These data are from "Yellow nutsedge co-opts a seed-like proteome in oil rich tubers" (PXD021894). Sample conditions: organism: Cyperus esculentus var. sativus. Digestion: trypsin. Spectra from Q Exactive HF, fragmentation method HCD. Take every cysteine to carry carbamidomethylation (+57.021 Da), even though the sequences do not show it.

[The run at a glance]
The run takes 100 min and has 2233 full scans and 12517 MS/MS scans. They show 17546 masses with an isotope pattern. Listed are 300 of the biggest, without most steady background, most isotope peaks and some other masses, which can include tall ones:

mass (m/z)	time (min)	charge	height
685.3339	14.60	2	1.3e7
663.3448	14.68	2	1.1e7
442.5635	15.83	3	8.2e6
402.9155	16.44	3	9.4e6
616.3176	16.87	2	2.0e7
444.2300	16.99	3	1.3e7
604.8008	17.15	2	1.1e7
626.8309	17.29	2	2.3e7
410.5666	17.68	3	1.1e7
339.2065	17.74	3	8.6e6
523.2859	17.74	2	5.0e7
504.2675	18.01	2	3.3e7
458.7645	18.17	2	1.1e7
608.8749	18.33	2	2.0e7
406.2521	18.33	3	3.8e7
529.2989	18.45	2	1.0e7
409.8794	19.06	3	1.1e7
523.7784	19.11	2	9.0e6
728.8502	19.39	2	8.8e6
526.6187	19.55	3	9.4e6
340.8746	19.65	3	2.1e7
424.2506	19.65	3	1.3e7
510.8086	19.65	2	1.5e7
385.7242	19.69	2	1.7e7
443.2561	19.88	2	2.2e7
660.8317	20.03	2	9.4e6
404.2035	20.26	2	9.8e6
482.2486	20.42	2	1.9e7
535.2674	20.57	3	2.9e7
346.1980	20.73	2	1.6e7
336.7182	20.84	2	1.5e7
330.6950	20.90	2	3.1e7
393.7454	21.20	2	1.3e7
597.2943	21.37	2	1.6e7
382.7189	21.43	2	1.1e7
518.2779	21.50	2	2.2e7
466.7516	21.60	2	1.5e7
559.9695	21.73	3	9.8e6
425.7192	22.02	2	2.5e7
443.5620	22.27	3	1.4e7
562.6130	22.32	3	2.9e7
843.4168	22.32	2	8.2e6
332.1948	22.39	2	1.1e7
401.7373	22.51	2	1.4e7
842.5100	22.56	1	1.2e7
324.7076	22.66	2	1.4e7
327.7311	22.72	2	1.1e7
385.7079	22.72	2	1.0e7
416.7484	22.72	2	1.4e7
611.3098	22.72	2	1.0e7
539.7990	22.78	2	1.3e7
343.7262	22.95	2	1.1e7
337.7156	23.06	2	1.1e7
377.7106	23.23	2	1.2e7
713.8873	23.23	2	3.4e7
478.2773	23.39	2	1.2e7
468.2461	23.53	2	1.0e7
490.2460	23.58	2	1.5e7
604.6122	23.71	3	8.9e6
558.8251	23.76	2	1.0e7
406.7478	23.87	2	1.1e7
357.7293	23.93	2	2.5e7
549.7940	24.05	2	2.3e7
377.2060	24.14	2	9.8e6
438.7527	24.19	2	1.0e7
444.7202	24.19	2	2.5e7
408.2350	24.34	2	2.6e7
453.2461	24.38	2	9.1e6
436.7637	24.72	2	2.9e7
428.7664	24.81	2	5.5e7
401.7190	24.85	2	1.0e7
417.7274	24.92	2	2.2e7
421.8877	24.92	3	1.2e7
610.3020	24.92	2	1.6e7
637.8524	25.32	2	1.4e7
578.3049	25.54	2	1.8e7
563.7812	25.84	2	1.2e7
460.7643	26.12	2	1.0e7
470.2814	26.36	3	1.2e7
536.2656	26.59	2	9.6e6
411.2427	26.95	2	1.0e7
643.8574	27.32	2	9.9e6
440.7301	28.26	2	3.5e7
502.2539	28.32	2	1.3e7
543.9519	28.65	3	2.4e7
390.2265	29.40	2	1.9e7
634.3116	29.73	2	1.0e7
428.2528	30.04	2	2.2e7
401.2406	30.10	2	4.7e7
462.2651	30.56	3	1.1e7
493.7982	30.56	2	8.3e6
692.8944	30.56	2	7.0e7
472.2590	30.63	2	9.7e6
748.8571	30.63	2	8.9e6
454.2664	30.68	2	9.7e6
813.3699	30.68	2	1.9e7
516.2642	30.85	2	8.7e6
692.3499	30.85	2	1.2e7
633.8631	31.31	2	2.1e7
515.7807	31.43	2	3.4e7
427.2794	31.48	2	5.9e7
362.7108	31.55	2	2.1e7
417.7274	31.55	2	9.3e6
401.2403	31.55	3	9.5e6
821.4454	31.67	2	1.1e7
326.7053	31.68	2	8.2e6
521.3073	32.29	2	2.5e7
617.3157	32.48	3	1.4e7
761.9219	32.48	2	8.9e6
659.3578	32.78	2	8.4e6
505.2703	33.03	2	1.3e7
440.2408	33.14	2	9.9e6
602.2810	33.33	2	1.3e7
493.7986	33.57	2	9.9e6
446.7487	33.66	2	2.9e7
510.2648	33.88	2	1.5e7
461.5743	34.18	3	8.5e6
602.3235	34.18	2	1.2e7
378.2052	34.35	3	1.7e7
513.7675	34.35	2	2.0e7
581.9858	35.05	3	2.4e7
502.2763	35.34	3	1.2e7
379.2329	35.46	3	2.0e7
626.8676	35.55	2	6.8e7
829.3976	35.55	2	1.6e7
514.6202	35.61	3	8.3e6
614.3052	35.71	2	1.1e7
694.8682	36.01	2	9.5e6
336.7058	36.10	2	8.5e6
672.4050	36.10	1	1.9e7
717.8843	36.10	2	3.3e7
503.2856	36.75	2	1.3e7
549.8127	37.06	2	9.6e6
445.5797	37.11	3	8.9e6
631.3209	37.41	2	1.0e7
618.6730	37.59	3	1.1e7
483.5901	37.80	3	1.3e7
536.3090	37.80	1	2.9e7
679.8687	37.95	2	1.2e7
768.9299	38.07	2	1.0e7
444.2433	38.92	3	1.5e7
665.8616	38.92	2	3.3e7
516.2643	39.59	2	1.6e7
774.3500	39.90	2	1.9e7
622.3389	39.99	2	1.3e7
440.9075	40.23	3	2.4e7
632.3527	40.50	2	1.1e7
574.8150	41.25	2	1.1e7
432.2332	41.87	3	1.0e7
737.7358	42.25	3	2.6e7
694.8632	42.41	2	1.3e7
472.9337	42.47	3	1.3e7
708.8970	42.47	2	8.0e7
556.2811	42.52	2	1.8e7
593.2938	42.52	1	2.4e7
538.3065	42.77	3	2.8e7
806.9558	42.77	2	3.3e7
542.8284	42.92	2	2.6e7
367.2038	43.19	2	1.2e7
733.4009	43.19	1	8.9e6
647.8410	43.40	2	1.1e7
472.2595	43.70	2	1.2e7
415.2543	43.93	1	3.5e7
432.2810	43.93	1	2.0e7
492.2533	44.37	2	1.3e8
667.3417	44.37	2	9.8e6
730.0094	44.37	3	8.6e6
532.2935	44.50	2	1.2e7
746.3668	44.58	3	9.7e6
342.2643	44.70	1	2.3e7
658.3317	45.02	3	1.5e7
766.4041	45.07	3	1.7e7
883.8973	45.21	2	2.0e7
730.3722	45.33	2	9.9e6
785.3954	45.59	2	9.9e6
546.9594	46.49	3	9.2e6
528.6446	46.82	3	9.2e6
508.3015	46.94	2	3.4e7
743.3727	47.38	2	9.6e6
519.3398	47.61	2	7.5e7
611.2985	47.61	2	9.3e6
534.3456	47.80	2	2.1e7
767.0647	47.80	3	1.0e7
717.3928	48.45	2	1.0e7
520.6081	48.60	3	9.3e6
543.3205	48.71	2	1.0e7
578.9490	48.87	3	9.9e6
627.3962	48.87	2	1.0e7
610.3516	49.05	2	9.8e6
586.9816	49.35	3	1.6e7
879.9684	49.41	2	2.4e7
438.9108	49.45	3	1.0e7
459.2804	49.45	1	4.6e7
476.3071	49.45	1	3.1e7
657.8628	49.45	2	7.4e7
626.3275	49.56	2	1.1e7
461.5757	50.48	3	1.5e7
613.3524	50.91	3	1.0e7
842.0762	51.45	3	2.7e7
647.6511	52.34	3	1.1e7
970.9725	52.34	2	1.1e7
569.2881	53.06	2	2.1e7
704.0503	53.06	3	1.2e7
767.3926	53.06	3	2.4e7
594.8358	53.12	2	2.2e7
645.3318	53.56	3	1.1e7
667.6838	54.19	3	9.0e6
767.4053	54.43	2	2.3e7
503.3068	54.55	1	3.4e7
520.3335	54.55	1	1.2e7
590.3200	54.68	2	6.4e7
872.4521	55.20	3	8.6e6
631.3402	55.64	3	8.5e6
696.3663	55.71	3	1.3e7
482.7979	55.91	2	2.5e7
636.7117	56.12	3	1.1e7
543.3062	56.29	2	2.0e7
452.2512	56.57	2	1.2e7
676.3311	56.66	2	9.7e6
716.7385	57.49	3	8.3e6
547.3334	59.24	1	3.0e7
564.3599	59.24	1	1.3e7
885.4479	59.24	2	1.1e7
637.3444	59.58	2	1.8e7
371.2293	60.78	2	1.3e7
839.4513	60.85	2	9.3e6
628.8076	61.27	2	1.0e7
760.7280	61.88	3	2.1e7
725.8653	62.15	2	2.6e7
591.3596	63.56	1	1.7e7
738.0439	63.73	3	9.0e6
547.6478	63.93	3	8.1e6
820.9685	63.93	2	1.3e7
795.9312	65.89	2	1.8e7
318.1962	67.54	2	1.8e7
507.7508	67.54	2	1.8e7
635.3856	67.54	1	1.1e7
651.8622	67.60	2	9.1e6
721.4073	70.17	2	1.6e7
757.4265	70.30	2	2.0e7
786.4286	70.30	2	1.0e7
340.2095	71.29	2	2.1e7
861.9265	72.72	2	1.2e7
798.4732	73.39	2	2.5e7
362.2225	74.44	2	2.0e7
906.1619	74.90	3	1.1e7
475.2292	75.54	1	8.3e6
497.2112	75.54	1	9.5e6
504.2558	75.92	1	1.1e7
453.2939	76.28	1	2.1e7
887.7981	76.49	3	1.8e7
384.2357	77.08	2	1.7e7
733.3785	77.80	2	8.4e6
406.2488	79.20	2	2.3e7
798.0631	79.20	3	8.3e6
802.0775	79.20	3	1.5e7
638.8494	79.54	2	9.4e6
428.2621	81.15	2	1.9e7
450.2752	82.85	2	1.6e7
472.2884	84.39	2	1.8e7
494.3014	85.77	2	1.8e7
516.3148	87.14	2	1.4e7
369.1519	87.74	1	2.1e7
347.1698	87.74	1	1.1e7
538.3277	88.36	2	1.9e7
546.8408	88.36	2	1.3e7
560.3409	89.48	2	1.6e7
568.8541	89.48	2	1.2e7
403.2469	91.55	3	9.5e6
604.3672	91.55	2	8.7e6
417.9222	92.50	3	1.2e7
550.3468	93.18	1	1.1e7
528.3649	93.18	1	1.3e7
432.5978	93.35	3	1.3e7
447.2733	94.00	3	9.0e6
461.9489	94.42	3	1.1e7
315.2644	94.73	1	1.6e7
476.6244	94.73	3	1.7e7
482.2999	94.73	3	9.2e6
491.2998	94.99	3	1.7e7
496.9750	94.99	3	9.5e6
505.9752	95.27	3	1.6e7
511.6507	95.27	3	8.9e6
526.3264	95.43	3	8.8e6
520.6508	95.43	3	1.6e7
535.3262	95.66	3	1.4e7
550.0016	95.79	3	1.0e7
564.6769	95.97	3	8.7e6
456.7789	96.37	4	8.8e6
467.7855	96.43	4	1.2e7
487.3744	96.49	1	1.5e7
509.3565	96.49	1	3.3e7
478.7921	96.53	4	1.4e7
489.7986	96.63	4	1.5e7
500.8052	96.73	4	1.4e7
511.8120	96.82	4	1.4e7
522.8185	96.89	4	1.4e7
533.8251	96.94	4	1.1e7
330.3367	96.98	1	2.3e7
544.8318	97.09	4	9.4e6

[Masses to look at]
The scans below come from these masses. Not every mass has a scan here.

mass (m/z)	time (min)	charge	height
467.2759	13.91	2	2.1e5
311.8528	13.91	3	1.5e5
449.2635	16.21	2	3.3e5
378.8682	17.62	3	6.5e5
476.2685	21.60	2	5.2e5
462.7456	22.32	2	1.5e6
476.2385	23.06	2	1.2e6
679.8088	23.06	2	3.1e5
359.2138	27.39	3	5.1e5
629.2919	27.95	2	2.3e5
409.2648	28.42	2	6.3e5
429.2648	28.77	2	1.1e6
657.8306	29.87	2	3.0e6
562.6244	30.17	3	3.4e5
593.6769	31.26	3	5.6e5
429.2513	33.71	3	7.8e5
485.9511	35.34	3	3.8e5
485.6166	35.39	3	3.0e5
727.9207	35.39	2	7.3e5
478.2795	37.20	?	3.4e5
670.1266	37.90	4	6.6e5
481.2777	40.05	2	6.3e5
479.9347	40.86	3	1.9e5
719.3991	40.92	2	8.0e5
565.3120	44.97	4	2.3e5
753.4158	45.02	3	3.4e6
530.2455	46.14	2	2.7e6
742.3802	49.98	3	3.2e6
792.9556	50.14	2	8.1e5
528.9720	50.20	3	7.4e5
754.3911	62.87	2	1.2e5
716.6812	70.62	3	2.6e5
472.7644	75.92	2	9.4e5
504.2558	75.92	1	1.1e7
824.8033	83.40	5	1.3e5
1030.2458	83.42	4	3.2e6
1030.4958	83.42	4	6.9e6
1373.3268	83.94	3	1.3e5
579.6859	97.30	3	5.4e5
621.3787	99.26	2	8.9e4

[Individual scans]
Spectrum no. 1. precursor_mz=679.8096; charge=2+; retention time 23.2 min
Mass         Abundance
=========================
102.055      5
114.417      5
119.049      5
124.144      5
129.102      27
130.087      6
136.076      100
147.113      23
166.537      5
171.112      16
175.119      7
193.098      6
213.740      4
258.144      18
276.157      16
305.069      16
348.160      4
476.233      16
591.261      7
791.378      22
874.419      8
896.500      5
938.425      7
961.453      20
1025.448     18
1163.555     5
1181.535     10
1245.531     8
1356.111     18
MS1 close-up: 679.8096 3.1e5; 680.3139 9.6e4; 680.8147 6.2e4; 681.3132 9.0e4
Best candidate: IGYSM(ox)ISDAEEK
P(correct): 99%
Labelled peaks: y1 147.113, y2 276.157, y4 476.233, y5 591.261, y7 791.378, y8 938.425, y9 1025.448, y11 1245.531, b2 171.112, y1-H2O 129.102, y1-NH3 130.087, y2-H2O 258.144, y8-CH4SO 874.419, y9-CH4SO 961.453, y11-CH4SO 1181.535, internal SM(ox)I 348.160, imm(E) 102.055, imm(Y) 136.076

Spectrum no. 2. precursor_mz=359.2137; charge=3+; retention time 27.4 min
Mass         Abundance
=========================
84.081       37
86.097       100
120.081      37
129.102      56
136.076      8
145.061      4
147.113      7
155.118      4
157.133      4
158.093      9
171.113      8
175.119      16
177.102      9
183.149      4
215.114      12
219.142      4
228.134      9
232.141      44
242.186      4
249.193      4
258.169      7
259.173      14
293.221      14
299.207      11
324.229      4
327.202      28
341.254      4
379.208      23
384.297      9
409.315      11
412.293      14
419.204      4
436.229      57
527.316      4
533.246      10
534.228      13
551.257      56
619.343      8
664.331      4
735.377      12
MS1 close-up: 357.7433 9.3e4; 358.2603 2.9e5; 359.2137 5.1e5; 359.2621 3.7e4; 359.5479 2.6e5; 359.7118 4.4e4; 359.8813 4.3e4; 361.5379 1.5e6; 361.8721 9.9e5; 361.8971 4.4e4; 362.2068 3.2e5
Best candidate: LKVAIN(deam)GFGR
P(correct): 50%
Alternative assignments: IKVAIN(deam)GFGR - 50%
Labelled peaks for the first candidate: y1 175.119, y2 232.141, y3 379.208, y4 436.229, y5 551.257, y7 735.377, b2 242.186, b3 341.254, b4 412.293, y1-NH3 158.093, y2-NH3 215.114, y4-NH3 419.204, y5-NH3 534.228, b3-NH3 324.229, a4 384.297, internal VA 171.113, internal KVA 299.207, imm(K-NH3) 84.081, imm(L/I) 86.097, imm(F) 120.081

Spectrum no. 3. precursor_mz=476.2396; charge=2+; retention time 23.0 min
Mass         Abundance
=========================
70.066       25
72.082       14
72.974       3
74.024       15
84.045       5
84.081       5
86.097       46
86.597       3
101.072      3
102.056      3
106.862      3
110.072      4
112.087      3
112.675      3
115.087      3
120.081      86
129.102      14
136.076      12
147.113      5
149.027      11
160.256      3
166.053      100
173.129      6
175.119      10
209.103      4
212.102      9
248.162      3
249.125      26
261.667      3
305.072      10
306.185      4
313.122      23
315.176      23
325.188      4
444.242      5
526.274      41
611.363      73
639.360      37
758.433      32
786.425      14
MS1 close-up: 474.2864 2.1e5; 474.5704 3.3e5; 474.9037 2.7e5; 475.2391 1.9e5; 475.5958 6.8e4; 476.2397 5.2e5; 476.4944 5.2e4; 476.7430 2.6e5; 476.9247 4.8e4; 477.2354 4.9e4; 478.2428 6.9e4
Best candidate: ASRPNLFM(ox)
P(correct): 95%
Labelled peaks: y1 166.053, y2 313.122, b3 315.176, b5 526.274, b6 639.360, b7 786.425, y1-CH4SO 102.056, y2-CH4SO 249.125, a6 611.363, a7 758.433, prec-CH4SO^2+ 444.242, internal PN 212.102, internal PNL 325.188, imm(P) 70.066, imm(L/I) 86.097, imm(R-NH3) 112.087, imm(F) 120.081

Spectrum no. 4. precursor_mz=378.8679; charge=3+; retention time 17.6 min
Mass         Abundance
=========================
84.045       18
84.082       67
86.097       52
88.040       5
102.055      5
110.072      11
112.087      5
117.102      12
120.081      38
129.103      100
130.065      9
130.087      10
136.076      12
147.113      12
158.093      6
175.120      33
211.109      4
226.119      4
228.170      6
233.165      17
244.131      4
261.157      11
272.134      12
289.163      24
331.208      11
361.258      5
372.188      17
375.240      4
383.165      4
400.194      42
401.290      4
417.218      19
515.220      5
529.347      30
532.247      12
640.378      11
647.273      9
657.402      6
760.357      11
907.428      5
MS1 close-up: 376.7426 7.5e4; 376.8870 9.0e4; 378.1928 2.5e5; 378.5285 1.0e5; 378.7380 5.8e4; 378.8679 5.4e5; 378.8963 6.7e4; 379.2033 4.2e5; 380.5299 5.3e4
Best candidate: VKFLDDQNR
P(correct): 99%
Labelled peaks: y1 175.120, y2 289.163, y3 417.218, y4 532.247, y5 647.273, y6 760.357, y7 907.428, b2 228.170, b3 375.240, y1-NH3 158.093, y2-NH3 272.134, y3-NH3 400.194, y4-NH3 515.220, imm(Q-NH3) 84.045, imm(K-NH3) 84.082, imm(L/I) 86.097, imm(D) 88.040, imm(R-NH3) 112.087, imm(F) 120.081

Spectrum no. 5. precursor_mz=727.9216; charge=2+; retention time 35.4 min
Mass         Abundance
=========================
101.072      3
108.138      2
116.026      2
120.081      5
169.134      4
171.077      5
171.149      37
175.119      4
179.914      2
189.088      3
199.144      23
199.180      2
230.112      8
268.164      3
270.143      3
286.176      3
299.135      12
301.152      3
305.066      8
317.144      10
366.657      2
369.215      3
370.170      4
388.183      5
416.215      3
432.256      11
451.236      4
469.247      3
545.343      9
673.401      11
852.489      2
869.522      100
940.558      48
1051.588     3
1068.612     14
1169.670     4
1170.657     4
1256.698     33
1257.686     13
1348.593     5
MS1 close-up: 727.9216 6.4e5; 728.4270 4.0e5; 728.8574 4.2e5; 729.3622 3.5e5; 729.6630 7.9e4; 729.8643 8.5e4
Best candidate: VVSTQAPVQLGSLR
P(correct): 99%
Labelled peaks: y1 175.119, y4 432.256, y5 545.343, y6 673.401, y8 869.522, y9 940.558, y10 1068.612, y11 1169.670, y12 1256.698, b2 199.144, b3 286.176, y8-NH3 852.489, y10-NH3 1051.588, b3-H2O 268.164, b4-H2O 369.215, a2 171.149, internal ST-H2O 171.077, internal ST 189.088, internal TQ 230.112, internal STQ-H2O 299.135, internal TQA 301.152, internal STQ 317.144, internal STQA 388.183, internal VSTQ 416.215, imm(Q) 101.072

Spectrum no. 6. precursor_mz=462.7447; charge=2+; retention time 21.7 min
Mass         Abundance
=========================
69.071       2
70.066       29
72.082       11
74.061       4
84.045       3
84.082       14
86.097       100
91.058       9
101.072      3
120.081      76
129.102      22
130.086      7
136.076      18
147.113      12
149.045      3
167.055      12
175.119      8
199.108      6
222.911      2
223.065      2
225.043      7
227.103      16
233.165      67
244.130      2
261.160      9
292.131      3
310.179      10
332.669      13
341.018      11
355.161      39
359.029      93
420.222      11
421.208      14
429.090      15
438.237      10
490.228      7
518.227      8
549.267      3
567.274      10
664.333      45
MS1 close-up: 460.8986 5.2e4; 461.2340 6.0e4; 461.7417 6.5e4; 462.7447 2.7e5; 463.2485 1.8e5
Best candidate: IFPEQYK
P(correct): 90%
Labelled peaks: y1 147.113, y2 310.179, y3 438.237, y4 567.274, y5 664.333, y5^2+ 332.669, b2 261.160, y1-H2O 129.102, y1-NH3 130.086, y3-H2O 420.222, y3-NH3 421.208, y4-H2O 549.267, a2 233.165, internal PE-CO 199.108, internal PE 227.103, internal QY 292.131, internal PEQ 355.161, internal PEQY 518.227, imm(P) 70.066, imm(E-H2O) 84.045, imm(K-NH3) 84.082, imm(L/I) 86.097, imm(Q) 101.072, imm(F) 120.081, imm(Y) 136.076

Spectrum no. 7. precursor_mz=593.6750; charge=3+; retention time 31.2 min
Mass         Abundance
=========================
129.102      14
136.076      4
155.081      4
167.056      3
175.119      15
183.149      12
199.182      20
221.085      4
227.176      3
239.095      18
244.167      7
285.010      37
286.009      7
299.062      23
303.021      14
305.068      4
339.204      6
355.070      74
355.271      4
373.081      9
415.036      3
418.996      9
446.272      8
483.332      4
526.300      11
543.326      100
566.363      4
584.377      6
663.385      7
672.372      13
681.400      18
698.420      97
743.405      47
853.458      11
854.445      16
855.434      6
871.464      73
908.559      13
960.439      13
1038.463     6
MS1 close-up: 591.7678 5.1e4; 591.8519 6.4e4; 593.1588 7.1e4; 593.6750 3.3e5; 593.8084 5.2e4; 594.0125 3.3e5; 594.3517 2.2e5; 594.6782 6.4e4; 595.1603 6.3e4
Best candidate: KLIGATNPLQAEPGTIR
P(correct): 99%
Labelled peaks: y1 175.119, y4 446.272, y5 543.326, y6 672.372, y7 743.405, y8 871.464, b3 355.271, b5 483.332, b6 584.377, b7 698.420, b9 908.559, y5-NH3 526.300, y8-H2O 853.458, y8-NH3 854.445, b6-H2O 566.363, b7-NH3 681.400, internal PG 155.081, internal LI-CO 199.182, internal LI 227.176, internal PLQ 339.204

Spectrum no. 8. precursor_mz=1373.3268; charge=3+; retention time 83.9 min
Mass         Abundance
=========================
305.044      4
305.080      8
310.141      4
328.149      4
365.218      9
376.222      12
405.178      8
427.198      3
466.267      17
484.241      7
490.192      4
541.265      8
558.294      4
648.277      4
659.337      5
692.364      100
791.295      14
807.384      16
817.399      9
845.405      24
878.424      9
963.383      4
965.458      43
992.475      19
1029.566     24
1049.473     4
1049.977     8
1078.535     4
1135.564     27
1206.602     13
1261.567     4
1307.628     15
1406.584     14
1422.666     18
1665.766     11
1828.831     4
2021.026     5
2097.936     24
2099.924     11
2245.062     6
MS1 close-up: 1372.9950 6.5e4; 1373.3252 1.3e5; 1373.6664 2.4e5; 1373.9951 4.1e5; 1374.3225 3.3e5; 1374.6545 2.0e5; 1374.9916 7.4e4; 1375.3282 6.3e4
Best candidate: VLYLGPLSGEPPSYLTGEFPGDYGWDTAGLSADPETFAK
P(correct): 90%
Labelled peaks: y3 365.218, y4 466.267, y6 692.364, y7 807.384, y8 878.424, y9 965.458, y10 1078.535, y11 1135.564, y12 1206.602, y13 1307.628, y14 1422.666, y16 1665.766, y17 1828.831, y20 2097.936, y20^2+ 1049.473, b3 376.222, b10 1029.566, b19 2021.026, internal PET-H2O 310.141, internal PET 328.149, internal PLSGE 484.241, internal PGDYG 490.192, internal PPSYL 558.294, internal PPSYLT 659.337, y20^2+ iso1 1049.977

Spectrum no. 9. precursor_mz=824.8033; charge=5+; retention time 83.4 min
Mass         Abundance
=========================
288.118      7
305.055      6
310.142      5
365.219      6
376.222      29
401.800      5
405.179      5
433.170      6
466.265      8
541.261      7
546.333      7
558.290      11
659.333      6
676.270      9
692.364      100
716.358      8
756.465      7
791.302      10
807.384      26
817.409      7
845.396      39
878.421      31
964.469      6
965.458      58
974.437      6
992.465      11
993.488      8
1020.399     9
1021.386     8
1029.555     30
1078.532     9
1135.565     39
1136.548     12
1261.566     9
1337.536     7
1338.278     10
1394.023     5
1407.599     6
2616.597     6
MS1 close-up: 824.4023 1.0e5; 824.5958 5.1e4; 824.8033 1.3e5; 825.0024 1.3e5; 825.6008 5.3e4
Best candidate: VLYLGPLSGEPPSYLTGEFPGDYGWDTAGLSADPETFAK at M+2
P(correct): 90%
Labelled peaks: y3 365.219, y4 466.265, y6 692.364, y7 807.384, y8 878.421, y9 965.458, y10 1078.532, y11 1135.565, b3 376.222, b5 546.333, b7 756.465, b10 1029.555, internal TGE 288.118, internal PGDY 433.170, internal PPSYL 558.290, internal PGDYGW 676.270

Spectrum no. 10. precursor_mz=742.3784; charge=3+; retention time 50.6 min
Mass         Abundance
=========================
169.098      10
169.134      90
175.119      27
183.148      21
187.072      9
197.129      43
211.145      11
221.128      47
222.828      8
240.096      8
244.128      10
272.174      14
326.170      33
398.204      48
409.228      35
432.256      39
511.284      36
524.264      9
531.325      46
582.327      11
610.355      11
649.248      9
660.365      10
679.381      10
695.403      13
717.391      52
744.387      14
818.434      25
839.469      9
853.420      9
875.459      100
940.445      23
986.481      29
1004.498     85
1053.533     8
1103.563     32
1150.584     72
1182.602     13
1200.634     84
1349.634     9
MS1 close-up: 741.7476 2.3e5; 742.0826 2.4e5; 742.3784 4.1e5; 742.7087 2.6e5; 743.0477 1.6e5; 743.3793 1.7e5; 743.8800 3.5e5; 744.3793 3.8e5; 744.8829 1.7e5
Best candidate: TFEQAQSLGIPLSTLDDHPR
P(correct): 90%
Labelled peaks: y1 175.119, y2 272.174, y3 409.228, y4 524.264, y7 853.420, y8 940.445, y9 1053.533, y10 1150.584, y13^2+ 717.391, a2 221.128

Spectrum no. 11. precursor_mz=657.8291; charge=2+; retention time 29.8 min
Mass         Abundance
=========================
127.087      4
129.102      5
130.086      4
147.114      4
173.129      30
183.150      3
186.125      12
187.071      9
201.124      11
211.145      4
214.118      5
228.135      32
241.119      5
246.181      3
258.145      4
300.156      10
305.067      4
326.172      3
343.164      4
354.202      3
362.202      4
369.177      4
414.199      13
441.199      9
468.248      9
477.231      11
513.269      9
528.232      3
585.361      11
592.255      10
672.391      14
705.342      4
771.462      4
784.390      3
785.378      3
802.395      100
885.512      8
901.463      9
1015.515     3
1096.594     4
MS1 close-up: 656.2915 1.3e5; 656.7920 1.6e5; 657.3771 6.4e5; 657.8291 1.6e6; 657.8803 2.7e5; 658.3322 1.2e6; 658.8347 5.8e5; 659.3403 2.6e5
Best candidate: ADLNVPLDDSQK
P(correct): 99%
Labelled peaks: y1 147.114, y3 362.202, y4 477.231, y5 592.255, y6 705.342, y7 802.395, y8 901.463, y9 1015.515, b2 187.071, b3 300.156, b4 414.199, b5 513.269, y1-H2O 129.102, y1-NH3 130.086, y2-NH3 258.145, y7-H2O 784.390, y7-NH3 785.378, internal PL-CO 183.150, internal NV-CO 186.125, internal PL 211.145, internal NV 214.118, internal LN 228.135, internal PLD 326.172, internal DLN 343.164, internal PLDD 441.199, internal PLDDS 528.232

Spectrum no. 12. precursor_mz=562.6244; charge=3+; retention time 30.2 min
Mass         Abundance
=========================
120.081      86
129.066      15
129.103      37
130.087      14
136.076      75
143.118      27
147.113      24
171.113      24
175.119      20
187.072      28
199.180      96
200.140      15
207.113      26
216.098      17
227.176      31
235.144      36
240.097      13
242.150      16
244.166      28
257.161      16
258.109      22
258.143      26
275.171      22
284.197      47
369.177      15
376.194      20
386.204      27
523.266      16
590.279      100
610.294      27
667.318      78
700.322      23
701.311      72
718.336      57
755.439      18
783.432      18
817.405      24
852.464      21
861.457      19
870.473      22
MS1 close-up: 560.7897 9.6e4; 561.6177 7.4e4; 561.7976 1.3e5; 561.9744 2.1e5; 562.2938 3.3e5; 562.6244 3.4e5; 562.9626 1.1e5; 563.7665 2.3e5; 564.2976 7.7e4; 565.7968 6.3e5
Best candidate: LIGLAGETNVQGEEQK
P(correct): 90%
Labelled peaks: y1 147.113, y2 275.171, y5 590.279, y6 718.336, y7 817.405, b2 227.176, b3 284.197, y1-H2O 129.103, y1-NH3 130.087, y2-H2O 257.161, y2-NH3 258.143, y3-H2O 386.204, y6-H2O 700.322, y6-NH3 701.311, a2 199.180, internal AG 129.066, internal IG-CO 143.118, internal IG 171.113, internal GE 187.072, internal TN 216.098, internal EQ-H2O 240.097, internal GLA 242.150, internal EQ 258.109

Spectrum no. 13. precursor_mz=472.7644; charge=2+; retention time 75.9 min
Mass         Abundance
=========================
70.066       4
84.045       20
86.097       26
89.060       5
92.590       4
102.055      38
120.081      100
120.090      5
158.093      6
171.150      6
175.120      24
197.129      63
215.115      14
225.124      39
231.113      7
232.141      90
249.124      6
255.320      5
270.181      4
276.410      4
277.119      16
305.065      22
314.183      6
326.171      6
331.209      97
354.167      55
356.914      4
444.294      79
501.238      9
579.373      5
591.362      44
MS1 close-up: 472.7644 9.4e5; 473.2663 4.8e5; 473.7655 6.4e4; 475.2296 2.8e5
Best candidate: (pyro)-QLEFLVGR
P(correct): 99%
Labelled peaks: y1 175.120, y2 232.141, y3 331.209, y4 444.294, y5 591.362, b2 225.124, b3 354.167, b4 501.238, y1-NH3 158.093, y2-NH3 215.115, y3-NH3 314.183, a1 84.045, a2 197.129, a3 326.171, internal EF-CO 249.124, internal LVG 270.181, internal EF 277.119, imm(L/I) 86.097, imm(E) 102.055, imm(F) 120.081

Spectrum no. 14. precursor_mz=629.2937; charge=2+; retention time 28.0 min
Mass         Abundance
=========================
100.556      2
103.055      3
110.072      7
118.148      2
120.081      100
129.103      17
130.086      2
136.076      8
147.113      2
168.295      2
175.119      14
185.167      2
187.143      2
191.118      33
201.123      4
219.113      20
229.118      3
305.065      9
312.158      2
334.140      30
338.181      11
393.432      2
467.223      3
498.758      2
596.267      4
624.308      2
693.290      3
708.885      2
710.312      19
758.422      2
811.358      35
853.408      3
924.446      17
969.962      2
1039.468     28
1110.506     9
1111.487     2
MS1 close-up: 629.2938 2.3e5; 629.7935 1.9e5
Best candidate: FADLTNEEYR
P(correct): 99%
Labelled peaks: y1 175.119, y2 338.181, y3 467.223, y4 596.267, y5 710.312, y6 811.358, y7 924.446, y8 1039.468, y9 1110.506, b2 219.113, b3 334.140, y5-NH3 693.290, a2 191.118, internal DL-CO 201.123, internal DL 229.118, imm(F) 120.081, imm(Y) 136.076

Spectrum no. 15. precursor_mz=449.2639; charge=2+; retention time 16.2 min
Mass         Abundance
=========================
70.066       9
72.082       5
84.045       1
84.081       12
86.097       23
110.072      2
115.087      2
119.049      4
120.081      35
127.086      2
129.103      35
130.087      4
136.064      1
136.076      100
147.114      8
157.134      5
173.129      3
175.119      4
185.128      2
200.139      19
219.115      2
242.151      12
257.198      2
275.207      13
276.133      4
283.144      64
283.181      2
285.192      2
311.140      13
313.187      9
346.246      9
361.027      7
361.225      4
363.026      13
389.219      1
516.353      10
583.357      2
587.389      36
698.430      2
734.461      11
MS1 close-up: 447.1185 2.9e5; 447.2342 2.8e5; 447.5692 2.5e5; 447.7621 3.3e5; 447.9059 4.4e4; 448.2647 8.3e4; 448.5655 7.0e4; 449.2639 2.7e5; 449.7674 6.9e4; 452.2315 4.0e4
Best candidate: YFAGIAKK
P(correct): 98%
Labelled peaks: y1 147.114, y2 275.207, y3 346.246, y5 516.353, y6 587.389, y7 734.461, b2 311.140, y1-H2O 129.103, y1-NH3 130.087, y2-H2O 257.198, a2 283.144, internal IA-CO 157.134, internal IA 185.128, internal AK 200.139, internal FA 219.115, internal AGI 242.151, internal FAG 276.133, internal AGIA 313.187, internal FAGI 389.219, imm(K-NH3) 84.081, imm(L/I) 86.097, imm(F) 120.081, imm(Y) 136.076

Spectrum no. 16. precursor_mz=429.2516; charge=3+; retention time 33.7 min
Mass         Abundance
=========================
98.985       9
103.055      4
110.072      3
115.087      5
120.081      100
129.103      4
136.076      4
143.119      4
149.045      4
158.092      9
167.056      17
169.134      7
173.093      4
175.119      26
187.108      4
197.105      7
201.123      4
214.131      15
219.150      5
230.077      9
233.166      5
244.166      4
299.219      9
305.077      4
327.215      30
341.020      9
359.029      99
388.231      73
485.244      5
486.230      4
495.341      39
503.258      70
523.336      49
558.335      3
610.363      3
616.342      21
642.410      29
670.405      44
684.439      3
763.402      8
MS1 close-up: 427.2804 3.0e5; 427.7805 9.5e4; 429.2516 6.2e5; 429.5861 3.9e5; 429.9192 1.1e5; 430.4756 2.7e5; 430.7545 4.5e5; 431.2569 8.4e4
Best candidate: GRLPVFLDGGVR
P(correct): 50%
Alternative assignments: GRIPVFLDGGVR - 50%
Labelled peaks for the first candidate: y1 175.119, y4 388.231, y5 503.258, y6 616.342, b2 214.131, b3 327.215, b5 523.336, b6 670.405, y1-NH3 158.092, y5-H2O 485.244, y5-NH3 486.230, b2-NH3 197.105, a3 299.219, a5 495.341, a6 642.410, internal DGG 230.077, imm(F) 120.081

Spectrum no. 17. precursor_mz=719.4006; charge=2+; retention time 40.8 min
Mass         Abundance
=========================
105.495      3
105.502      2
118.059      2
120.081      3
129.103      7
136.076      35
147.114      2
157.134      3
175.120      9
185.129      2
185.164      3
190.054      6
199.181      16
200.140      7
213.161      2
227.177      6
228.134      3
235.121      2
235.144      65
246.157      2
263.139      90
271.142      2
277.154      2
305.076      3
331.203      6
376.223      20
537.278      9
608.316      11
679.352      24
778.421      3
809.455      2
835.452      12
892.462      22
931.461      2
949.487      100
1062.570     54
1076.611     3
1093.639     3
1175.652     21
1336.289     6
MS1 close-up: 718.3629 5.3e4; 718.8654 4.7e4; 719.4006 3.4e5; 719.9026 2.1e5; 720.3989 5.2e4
Best candidate: YVILGGGVAAGYAAR
P(correct): 99%
Labelled peaks: y1 175.120, y2 246.157, y5 537.278, y6 608.316, y7 679.352, y8 778.421, y10 892.462, y11 949.487, y12 1062.570, y13 1175.652, b2 263.139, b3 376.223, a2 235.144, internal VI-CO 185.164, internal IL-CO 199.181, internal VI 213.161, internal IL 227.177, internal LGG 228.134, internal GGGV 271.142, imm(Y) 136.076

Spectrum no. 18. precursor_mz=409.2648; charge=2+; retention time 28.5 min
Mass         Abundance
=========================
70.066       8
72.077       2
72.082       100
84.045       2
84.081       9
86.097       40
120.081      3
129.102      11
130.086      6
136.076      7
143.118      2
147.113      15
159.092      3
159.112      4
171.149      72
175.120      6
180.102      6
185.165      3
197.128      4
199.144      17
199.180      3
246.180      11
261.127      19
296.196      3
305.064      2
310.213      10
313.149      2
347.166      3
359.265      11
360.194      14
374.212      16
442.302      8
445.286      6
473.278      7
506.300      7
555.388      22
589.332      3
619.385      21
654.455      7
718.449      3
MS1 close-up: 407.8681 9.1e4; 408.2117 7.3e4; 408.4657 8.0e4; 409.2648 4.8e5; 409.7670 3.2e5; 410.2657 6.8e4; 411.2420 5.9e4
Best candidate: VVIM(ox)LVK
P(correct): 99%
Labelled peaks: y1 147.113, y2 246.180, y3 359.265, y4 506.300, y5 619.385, y6 718.449, b2 199.144, y1-H2O 129.102, y1-NH3 130.086, y4-CH4SO 442.302, y5-CH4SO 555.388, y6-CH4SO 654.455, a2 171.149, internal IM(ox) 261.127, internal VIM(ox) 360.194, internal IM(ox)L 374.212, internal VIM(ox)L 473.278, imm(V) 72.082, imm(K-NH3) 84.081, imm(L/I) 86.097

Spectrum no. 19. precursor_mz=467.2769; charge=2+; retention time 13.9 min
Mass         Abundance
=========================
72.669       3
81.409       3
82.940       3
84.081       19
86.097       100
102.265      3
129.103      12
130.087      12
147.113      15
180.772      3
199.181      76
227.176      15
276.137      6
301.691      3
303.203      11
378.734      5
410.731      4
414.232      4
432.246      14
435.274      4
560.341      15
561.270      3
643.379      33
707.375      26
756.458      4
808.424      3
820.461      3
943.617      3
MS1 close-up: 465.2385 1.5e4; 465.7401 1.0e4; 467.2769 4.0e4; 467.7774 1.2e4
Best candidate: LIM(ox)KEGVK
P(correct): 99%
Labelled peaks: y1 147.113, y3 303.203, y4 432.246, y5 560.341, y6 707.375, y7 820.461, y7^2+ 410.731, b2 227.176, y1-H2O 129.103, y1-NH3 130.087, y4-H2O 414.232, y6-CH4SO 643.379, y7-CH4SO 756.458, y7-CH4SO^2+ 378.734, a2 199.181, prec-CH4SO^2+ 435.274, internal M(ox)K 276.137, imm(K-NH3) 84.081, imm(L/I) 86.097

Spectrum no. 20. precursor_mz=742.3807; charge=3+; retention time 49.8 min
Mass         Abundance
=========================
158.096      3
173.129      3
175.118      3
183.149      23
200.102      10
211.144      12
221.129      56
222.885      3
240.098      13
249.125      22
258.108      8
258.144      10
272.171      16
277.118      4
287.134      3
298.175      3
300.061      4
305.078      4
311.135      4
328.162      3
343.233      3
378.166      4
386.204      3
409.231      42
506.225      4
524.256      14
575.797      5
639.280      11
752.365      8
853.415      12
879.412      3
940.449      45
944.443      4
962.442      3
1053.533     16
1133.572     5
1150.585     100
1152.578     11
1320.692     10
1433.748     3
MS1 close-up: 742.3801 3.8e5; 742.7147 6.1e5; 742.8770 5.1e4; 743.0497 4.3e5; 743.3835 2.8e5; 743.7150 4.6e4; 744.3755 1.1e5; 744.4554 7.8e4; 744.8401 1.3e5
Same precursor as scan 10. The peaks in common include that scan's y1, y2, y3, y4, y7, y8, y9 and y10.
Best candidate: TFEQAQSLGIPLSTLDDHPR
P(correct): 99%
Labelled peaks: y1 175.118, y2 272.171, y3 409.231, y4 524.256, y5 639.280, y6 752.365, y7 853.415, y8 940.449, y9 1053.533, y10 1150.585, y10^2+ 575.797, y12 1320.692, b2 249.125, b3 378.166, b4 506.225, b9-H2O 944.443, a2 221.129, internal IP-CO 183.149, internal QA 200.102, internal IP 211.144, internal EQ-H2O 240.098, internal EQ 258.108, internal SLG 258.144, internal FE 277.118, internal AQS 287.134, internal PLS 298.175, internal QAQ 328.162, internal QSLG 386.204

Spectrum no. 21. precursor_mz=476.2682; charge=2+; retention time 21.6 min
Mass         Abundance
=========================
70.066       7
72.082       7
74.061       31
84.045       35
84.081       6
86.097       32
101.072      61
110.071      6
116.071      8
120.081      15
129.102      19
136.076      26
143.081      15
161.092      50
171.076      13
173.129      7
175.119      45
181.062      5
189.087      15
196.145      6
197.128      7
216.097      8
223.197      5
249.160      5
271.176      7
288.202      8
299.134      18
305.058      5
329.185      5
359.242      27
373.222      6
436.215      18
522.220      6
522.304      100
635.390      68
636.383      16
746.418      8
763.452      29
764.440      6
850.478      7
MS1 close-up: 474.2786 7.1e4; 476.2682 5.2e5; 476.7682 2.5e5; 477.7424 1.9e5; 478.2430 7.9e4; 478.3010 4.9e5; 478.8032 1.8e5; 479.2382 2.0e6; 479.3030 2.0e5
Best candidate: TSQIYAIR
P(correct): 99%
Labelled peaks: y1 175.119, y2 288.202, y3 359.242, y4 522.304, y5 635.390, y6 763.452, y7 850.478, b2 189.087, y2-NH3 271.176, y6-NH3 746.418, b2-H2O 171.076, b3-H2O 299.134, a1 74.061, a2 161.092, internal SQ 216.097, internal SQI 329.185, imm(Q-NH3) 84.045, imm(L/I) 86.097, imm(Q) 101.072, imm(Y) 136.076

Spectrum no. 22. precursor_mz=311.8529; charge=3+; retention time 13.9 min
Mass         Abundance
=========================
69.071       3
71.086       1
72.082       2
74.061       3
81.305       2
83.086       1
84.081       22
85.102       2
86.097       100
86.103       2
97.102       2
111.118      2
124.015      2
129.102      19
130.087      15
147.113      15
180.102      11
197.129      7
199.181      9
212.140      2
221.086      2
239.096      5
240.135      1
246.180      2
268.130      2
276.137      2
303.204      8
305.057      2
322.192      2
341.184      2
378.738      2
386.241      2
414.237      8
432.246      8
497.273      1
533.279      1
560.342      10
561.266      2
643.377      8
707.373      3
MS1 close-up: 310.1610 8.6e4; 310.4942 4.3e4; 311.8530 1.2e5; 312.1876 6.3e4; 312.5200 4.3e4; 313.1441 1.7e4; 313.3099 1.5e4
Same neutral mass as scan 19, in a different charge state and at about the same time. Shared peaks include scan 19's y1, y3, y4, y5 and y6.
Best candidate: LIM(ox)KEGVK
P(correct): 99%
Labelled peaks: y1 147.113, y1^2+ 74.061, y2 246.180, y3 303.204, y4 432.246, y5 560.342, y6 707.373, y1-H2O 129.102, y1-NH3 130.087, y4-H2O 414.237, y6-CH4SO 643.377, a2 199.181, internal M(ox)K 276.137, imm(V) 72.082, imm(K-NH3) 84.081, imm(L/I) 86.097

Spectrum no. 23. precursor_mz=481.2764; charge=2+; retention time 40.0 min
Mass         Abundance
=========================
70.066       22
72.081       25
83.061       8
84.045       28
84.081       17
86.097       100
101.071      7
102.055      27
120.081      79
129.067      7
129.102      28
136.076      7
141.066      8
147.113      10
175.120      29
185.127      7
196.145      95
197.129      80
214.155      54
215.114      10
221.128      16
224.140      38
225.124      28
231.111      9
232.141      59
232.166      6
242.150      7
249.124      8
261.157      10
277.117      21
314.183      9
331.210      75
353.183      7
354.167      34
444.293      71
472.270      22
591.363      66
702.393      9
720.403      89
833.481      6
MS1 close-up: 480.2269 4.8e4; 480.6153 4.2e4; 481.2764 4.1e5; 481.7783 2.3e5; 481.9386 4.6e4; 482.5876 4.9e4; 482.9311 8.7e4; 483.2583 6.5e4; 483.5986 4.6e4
Compared with scan 13, the neutral mass is about 17.02 Da heavier. The peaks in common include that scan's y1, y2, y3, y4 and y5. Moved by the same mass: scan 13's b2 to 242.150.
Best candidate: QLEFLVGR
P(correct): 99%
Labelled peaks: y1 175.120, y2 232.141, y3 331.210, y4 444.293, y5 591.363, y6 720.403, b2 242.150, y2-NH3 215.114, y3-NH3 314.183, y6-H2O 702.393, b2-H2O 224.140, b2-NH3 225.124, b3-H2O 353.183, b3-NH3 354.167, a1 101.071, a2 214.155, prec-H2O^2+ 472.270, internal EF-CO 249.124, internal EF 277.117, imm(V) 72.081, imm(E-H2O) 84.045, imm(L/I) 86.097, imm(E) 102.055, imm(F) 120.081

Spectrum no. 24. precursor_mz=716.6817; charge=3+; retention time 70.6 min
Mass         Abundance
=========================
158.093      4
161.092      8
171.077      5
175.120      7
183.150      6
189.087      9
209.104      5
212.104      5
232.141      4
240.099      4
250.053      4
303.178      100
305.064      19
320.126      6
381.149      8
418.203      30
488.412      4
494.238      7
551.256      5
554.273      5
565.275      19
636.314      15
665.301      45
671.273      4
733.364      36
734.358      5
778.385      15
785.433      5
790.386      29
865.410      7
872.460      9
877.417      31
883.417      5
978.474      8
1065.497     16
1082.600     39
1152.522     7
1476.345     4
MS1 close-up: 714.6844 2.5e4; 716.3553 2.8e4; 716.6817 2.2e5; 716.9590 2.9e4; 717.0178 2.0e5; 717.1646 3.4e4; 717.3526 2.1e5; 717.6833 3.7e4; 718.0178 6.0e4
Best candidate: TSYGFDVLLSSTSGPAFN(deam)AGR
P(correct): 99%
Labelled peaks: y1 175.120, y2 232.141, y3 303.178, y4 418.203, y5 565.275, y6 636.314, y7 733.364, y8 790.386, y9 877.417, y10 978.474, y11 1065.497, y12 1152.522, b2 189.087, b6 671.273, b8 883.417, y1-NH3 158.093, b2-H2O 171.077, b8-H2O 865.410, a2 161.092, internal GFD 320.126

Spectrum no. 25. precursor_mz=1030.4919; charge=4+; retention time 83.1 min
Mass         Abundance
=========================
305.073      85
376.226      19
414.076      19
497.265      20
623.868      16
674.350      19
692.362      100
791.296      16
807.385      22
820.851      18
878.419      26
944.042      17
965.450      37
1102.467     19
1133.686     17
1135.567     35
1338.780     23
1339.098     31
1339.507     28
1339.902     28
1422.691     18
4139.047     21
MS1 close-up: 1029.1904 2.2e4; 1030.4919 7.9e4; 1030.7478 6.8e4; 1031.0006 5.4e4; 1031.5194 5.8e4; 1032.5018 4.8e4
Best candidate: VLYLGPLSGEPPSYLTGEFPGDYGWDTAGLSADPETFAK at M+1
P(correct): 60%
Alternative assignments: none of these - 40%
Labelled peaks: y6 692.362, y7 807.385, y8 878.419, y9 965.450, y11 1135.567, y14 1422.691, b3 376.226, y6-H2O 674.350

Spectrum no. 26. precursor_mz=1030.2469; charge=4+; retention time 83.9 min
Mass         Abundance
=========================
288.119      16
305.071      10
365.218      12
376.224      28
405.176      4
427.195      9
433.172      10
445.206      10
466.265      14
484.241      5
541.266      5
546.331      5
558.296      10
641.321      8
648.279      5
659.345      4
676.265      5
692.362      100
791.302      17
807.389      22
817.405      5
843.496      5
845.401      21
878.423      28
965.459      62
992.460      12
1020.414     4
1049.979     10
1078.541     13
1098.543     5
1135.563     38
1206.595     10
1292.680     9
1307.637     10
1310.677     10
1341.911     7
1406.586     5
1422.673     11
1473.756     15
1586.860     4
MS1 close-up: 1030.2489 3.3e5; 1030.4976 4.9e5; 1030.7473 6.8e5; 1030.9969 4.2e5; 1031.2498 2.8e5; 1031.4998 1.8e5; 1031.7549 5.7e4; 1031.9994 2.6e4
Same neutral mass as scan 8, at another charge and at about the same time. The peaks in common include that scan's y7, y8, y9, y10, y11, y12, y13 and y14.
Best candidate: VLYLGPLSGEPPSYLTGEFPGDYGWDTAGLSADPETFAK
P(correct): 90%
Labelled peaks: y3 365.218, y4 466.265, y6 692.362, y7 807.389, y8 878.423, y9 965.459, y10 1078.541, y11 1135.563, y12 1206.595, y13 1307.637, y14 1422.673, b3 376.224, b5 546.331, b8 843.496, b14 1473.756, b15 1586.860, b13-H2O 1292.680, internal TGE 288.119, internal PGDY 433.172, internal PPSY 445.206, internal PLSGE 484.241

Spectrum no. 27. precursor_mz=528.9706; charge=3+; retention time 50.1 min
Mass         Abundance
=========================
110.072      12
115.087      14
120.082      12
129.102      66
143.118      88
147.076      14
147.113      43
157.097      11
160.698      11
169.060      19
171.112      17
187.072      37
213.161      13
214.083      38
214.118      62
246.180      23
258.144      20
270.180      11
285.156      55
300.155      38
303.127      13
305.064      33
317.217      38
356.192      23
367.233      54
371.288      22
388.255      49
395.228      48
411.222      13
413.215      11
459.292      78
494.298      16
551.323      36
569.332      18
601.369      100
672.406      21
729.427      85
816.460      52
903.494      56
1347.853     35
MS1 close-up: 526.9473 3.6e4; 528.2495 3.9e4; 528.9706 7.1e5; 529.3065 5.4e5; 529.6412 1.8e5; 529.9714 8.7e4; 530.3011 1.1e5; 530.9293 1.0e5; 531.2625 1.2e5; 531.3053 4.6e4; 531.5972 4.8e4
Best candidate: EGLLVGISSGAAAAAAVK
P(correct): 99%
Labelled peaks: y1 147.113, y2 246.180, y3 317.217, y4 388.255, y5 459.292, y7 601.369, y8 672.406, y9 729.427, y10 816.460, y11 903.494, b2 187.072, b3 300.155, b6 569.332, y1-H2O 129.102, b2-H2O 169.060, b4-H2O 395.228, b5-H2O 494.298, b6-H2O 551.323, internal GL-CO 143.118, internal VG 157.097, internal GL 171.112, internal LV 213.161, internal AAA 214.118, internal GIS 258.144, internal LVG 270.180, internal AAAA 285.156

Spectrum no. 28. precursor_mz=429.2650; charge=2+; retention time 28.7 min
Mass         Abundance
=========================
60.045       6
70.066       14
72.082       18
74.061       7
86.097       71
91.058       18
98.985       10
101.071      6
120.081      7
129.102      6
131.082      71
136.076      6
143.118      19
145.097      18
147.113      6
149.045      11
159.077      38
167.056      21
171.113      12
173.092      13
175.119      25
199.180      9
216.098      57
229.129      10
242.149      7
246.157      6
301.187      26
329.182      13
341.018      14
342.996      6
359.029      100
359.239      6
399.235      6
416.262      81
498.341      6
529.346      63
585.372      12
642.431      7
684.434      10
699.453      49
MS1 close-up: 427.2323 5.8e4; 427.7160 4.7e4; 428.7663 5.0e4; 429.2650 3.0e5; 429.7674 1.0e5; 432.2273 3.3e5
Best candidate: SAGLIGLAR
P(correct): 99%
Labelled peaks: y1 175.119, y2 246.157, y3 359.239, y4 416.262, y5 529.346, y6 642.431, y7 699.453, b2 159.077, b3 216.098, b4 329.182, y2-NH3 229.129, y4-NH3 399.235, a1 60.045, a2 131.082, a4 301.187, internal GL-CO 143.118, internal GL 171.113, internal AGL 242.149, imm(L/I) 86.097

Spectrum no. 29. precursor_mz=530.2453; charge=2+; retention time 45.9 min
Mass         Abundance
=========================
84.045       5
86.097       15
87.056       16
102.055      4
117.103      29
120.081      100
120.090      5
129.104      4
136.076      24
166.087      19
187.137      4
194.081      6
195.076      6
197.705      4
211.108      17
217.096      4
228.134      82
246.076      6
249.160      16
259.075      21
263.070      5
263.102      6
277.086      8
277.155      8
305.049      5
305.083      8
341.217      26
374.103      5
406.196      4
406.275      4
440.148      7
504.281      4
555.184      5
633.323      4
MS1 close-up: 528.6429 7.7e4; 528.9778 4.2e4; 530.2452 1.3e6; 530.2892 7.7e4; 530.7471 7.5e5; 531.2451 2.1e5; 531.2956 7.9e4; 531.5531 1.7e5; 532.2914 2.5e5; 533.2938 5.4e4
Best candidate: VQLYEM(ox)NF
P(correct): 99%
Labelled peaks: y1 166.087, b2 228.134, b3 341.217, b4 504.281, b5 633.323, y2-NH3 263.102, b2-NH3 211.108, internal LY-CO 249.160, internal EM(ox)-H2O 259.075, internal EM(ox) 277.086, internal LY 277.155, internal LYE 406.196, internal YEM(ox) 440.148, imm(E-H2O) 84.045, imm(L/I) 86.097, imm(N) 87.056, imm(E) 102.055, imm(F) 120.081, imm(Y) 136.076

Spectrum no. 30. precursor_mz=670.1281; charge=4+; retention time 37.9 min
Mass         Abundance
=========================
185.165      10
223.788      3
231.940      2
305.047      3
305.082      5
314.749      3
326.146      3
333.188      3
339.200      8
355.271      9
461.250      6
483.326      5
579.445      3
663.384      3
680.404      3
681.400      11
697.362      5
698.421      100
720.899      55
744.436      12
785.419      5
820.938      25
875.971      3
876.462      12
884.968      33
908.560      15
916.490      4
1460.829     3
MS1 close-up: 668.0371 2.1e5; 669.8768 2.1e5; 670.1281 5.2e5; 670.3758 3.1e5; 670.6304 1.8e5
Best candidate: KLIGATNPLQAEPGTIRGDLAVQTGR at M+1
P(correct): 90%
Labelled peaks: y3 333.188, y4 461.250, y7 744.436, y9 916.490, y14^2+ 720.899, y15^2+ 785.419, y16^2+ 820.938, y17^2+ 884.968, b3 355.271, b5 483.326, b7 698.421, b9 908.560, y17-H2O^2+ 875.971, y17-NH3^2+ 876.462, b7-H2O 680.404, b7-NH3 681.400, internal PLQ 339.200

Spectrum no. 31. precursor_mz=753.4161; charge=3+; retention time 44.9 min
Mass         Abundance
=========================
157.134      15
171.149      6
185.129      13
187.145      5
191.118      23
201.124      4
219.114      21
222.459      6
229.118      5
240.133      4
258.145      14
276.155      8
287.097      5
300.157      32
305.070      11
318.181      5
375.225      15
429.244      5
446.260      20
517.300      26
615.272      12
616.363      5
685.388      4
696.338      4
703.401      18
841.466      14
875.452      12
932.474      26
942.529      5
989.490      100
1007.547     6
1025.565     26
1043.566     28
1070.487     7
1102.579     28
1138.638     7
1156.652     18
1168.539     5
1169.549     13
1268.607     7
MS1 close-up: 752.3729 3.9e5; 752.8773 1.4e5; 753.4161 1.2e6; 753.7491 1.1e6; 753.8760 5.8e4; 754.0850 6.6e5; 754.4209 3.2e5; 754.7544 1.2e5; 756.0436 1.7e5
Best candidate: LADLSGKGVTTIIGGGDSVAAVEK
P(correct): 99%
Labelled peaks: y2 276.155, y3 375.225, y4 446.260, y5 517.300, y6 616.363, y7 703.401, y9 875.452, y10 932.474, y11 989.490, y12 1102.579, b2 185.129, b3 300.157, b7 685.388, b9 841.466, b10 942.529, b11 1043.566, b12 1156.652, y2-H2O 258.145, b11-H2O 1025.565, b12-H2O 1138.638, a2 157.134, internal LS 201.124, internal DL 229.118, internal GGGD 287.097

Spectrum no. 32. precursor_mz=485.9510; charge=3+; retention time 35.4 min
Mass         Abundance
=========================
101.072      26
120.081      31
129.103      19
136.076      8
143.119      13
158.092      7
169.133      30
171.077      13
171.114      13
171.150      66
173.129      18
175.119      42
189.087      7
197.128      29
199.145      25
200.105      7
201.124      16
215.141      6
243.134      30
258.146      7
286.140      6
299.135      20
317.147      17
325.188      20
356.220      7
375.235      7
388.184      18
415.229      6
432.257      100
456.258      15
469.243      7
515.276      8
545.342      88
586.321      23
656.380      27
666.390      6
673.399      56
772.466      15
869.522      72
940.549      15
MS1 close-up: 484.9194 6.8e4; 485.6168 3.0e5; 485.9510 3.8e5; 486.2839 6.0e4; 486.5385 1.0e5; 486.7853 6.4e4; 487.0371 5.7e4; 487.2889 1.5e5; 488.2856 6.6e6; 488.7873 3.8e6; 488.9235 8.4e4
Best candidate: VVSTQAPVQLGSLR at M+1
P(correct): 99%
Labelled peaks: y1 175.119, y3 375.235, y4 432.257, y5 545.342, y6 673.399, y7 772.466, y8 869.522, y9 940.549, b2 199.145, b5 515.276, b6 586.321, y1-NH3 158.092, y4-NH3 415.229, y6-NH3 656.380, a2 171.150, internal LG-CO 143.119, internal PV-CO 169.133, internal ST-H2O 171.077, internal LG 171.114, internal SL-CO 173.129, internal ST 189.087, internal PV 197.128, internal QA 200.105, internal SL 201.124, internal LGS 258.146, internal STQ-H2O 299.135, internal STQ 317.147, internal PVQ 325.188, internal STQA 388.184, imm(Q) 101.072

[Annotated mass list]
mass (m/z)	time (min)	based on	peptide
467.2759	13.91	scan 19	LIM(ox)KEGVK
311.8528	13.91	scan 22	LIM(ox)KEGVK
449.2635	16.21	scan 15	YFAGIAKK
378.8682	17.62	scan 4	VKFLDDQNR
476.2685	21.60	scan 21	TSQIYAIR
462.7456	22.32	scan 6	IFPEQYK
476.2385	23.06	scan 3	ASRPNLFM(ox)
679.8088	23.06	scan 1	IGYSM(ox)ISDAEEK
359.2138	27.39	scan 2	LKVAIN(deam)GFGR (I or L uncertain)
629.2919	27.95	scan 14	FADLTNEEYR
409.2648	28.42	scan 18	VVIM(ox)LVK
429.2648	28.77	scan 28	SAGLIGLAR
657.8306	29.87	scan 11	ADLNVPLDDSQK
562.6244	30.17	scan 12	LIGLAGETNVQGEEQK
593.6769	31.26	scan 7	KLIGATNPLQAEPGTIR
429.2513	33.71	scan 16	GRLPVFLDGGVR (I or L uncertain)
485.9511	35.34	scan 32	VVSTQAPVQLGSLR at M+1
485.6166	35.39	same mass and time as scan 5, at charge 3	VVSTQAPVQLGSLR
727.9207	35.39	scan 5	VVSTQAPVQLGSLR
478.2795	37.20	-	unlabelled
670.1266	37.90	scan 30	KLIGATNPLQAEPGTIRGDLAVQTGR at M+1
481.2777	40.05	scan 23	QLEFLVGR
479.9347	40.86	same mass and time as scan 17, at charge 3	YVILGGGVAAGYAAR
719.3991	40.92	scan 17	YVILGGGVAAGYAAR
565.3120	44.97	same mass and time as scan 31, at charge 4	LADLSGKGVTTIIGGGDSVAAVEK
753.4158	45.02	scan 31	LADLSGKGVTTIIGGGDSVAAVEK
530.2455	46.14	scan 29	VQLYEM(ox)NF
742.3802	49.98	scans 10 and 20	TFEQAQSLGIPLSTLDDHPR
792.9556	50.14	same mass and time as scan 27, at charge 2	EGLLVGISSGAAAAAAVK
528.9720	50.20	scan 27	EGLLVGISSGAAAAAAVK
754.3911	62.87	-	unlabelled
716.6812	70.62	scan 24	TSYGFDVLLSSTSGPAFN(deam)AGR
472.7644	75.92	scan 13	(pyro)-QLEFLVGR
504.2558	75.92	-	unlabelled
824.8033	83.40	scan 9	VLYLGPLSGEPPSYLTGEFPGDYGWDTAGLSADPETFAK at M+2
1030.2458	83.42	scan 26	VLYLGPLSGEPPSYLTGEFPGDYGWDTAGLSADPETFAK
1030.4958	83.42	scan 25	VLYLGPLSGEPPSYLTGEFPGDYGWDTAGLSADPETFAK at M+1 (uncertain)
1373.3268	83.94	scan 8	VLYLGPLSGEPPSYLTGEFPGDYGWDTAGLSADPETFAK
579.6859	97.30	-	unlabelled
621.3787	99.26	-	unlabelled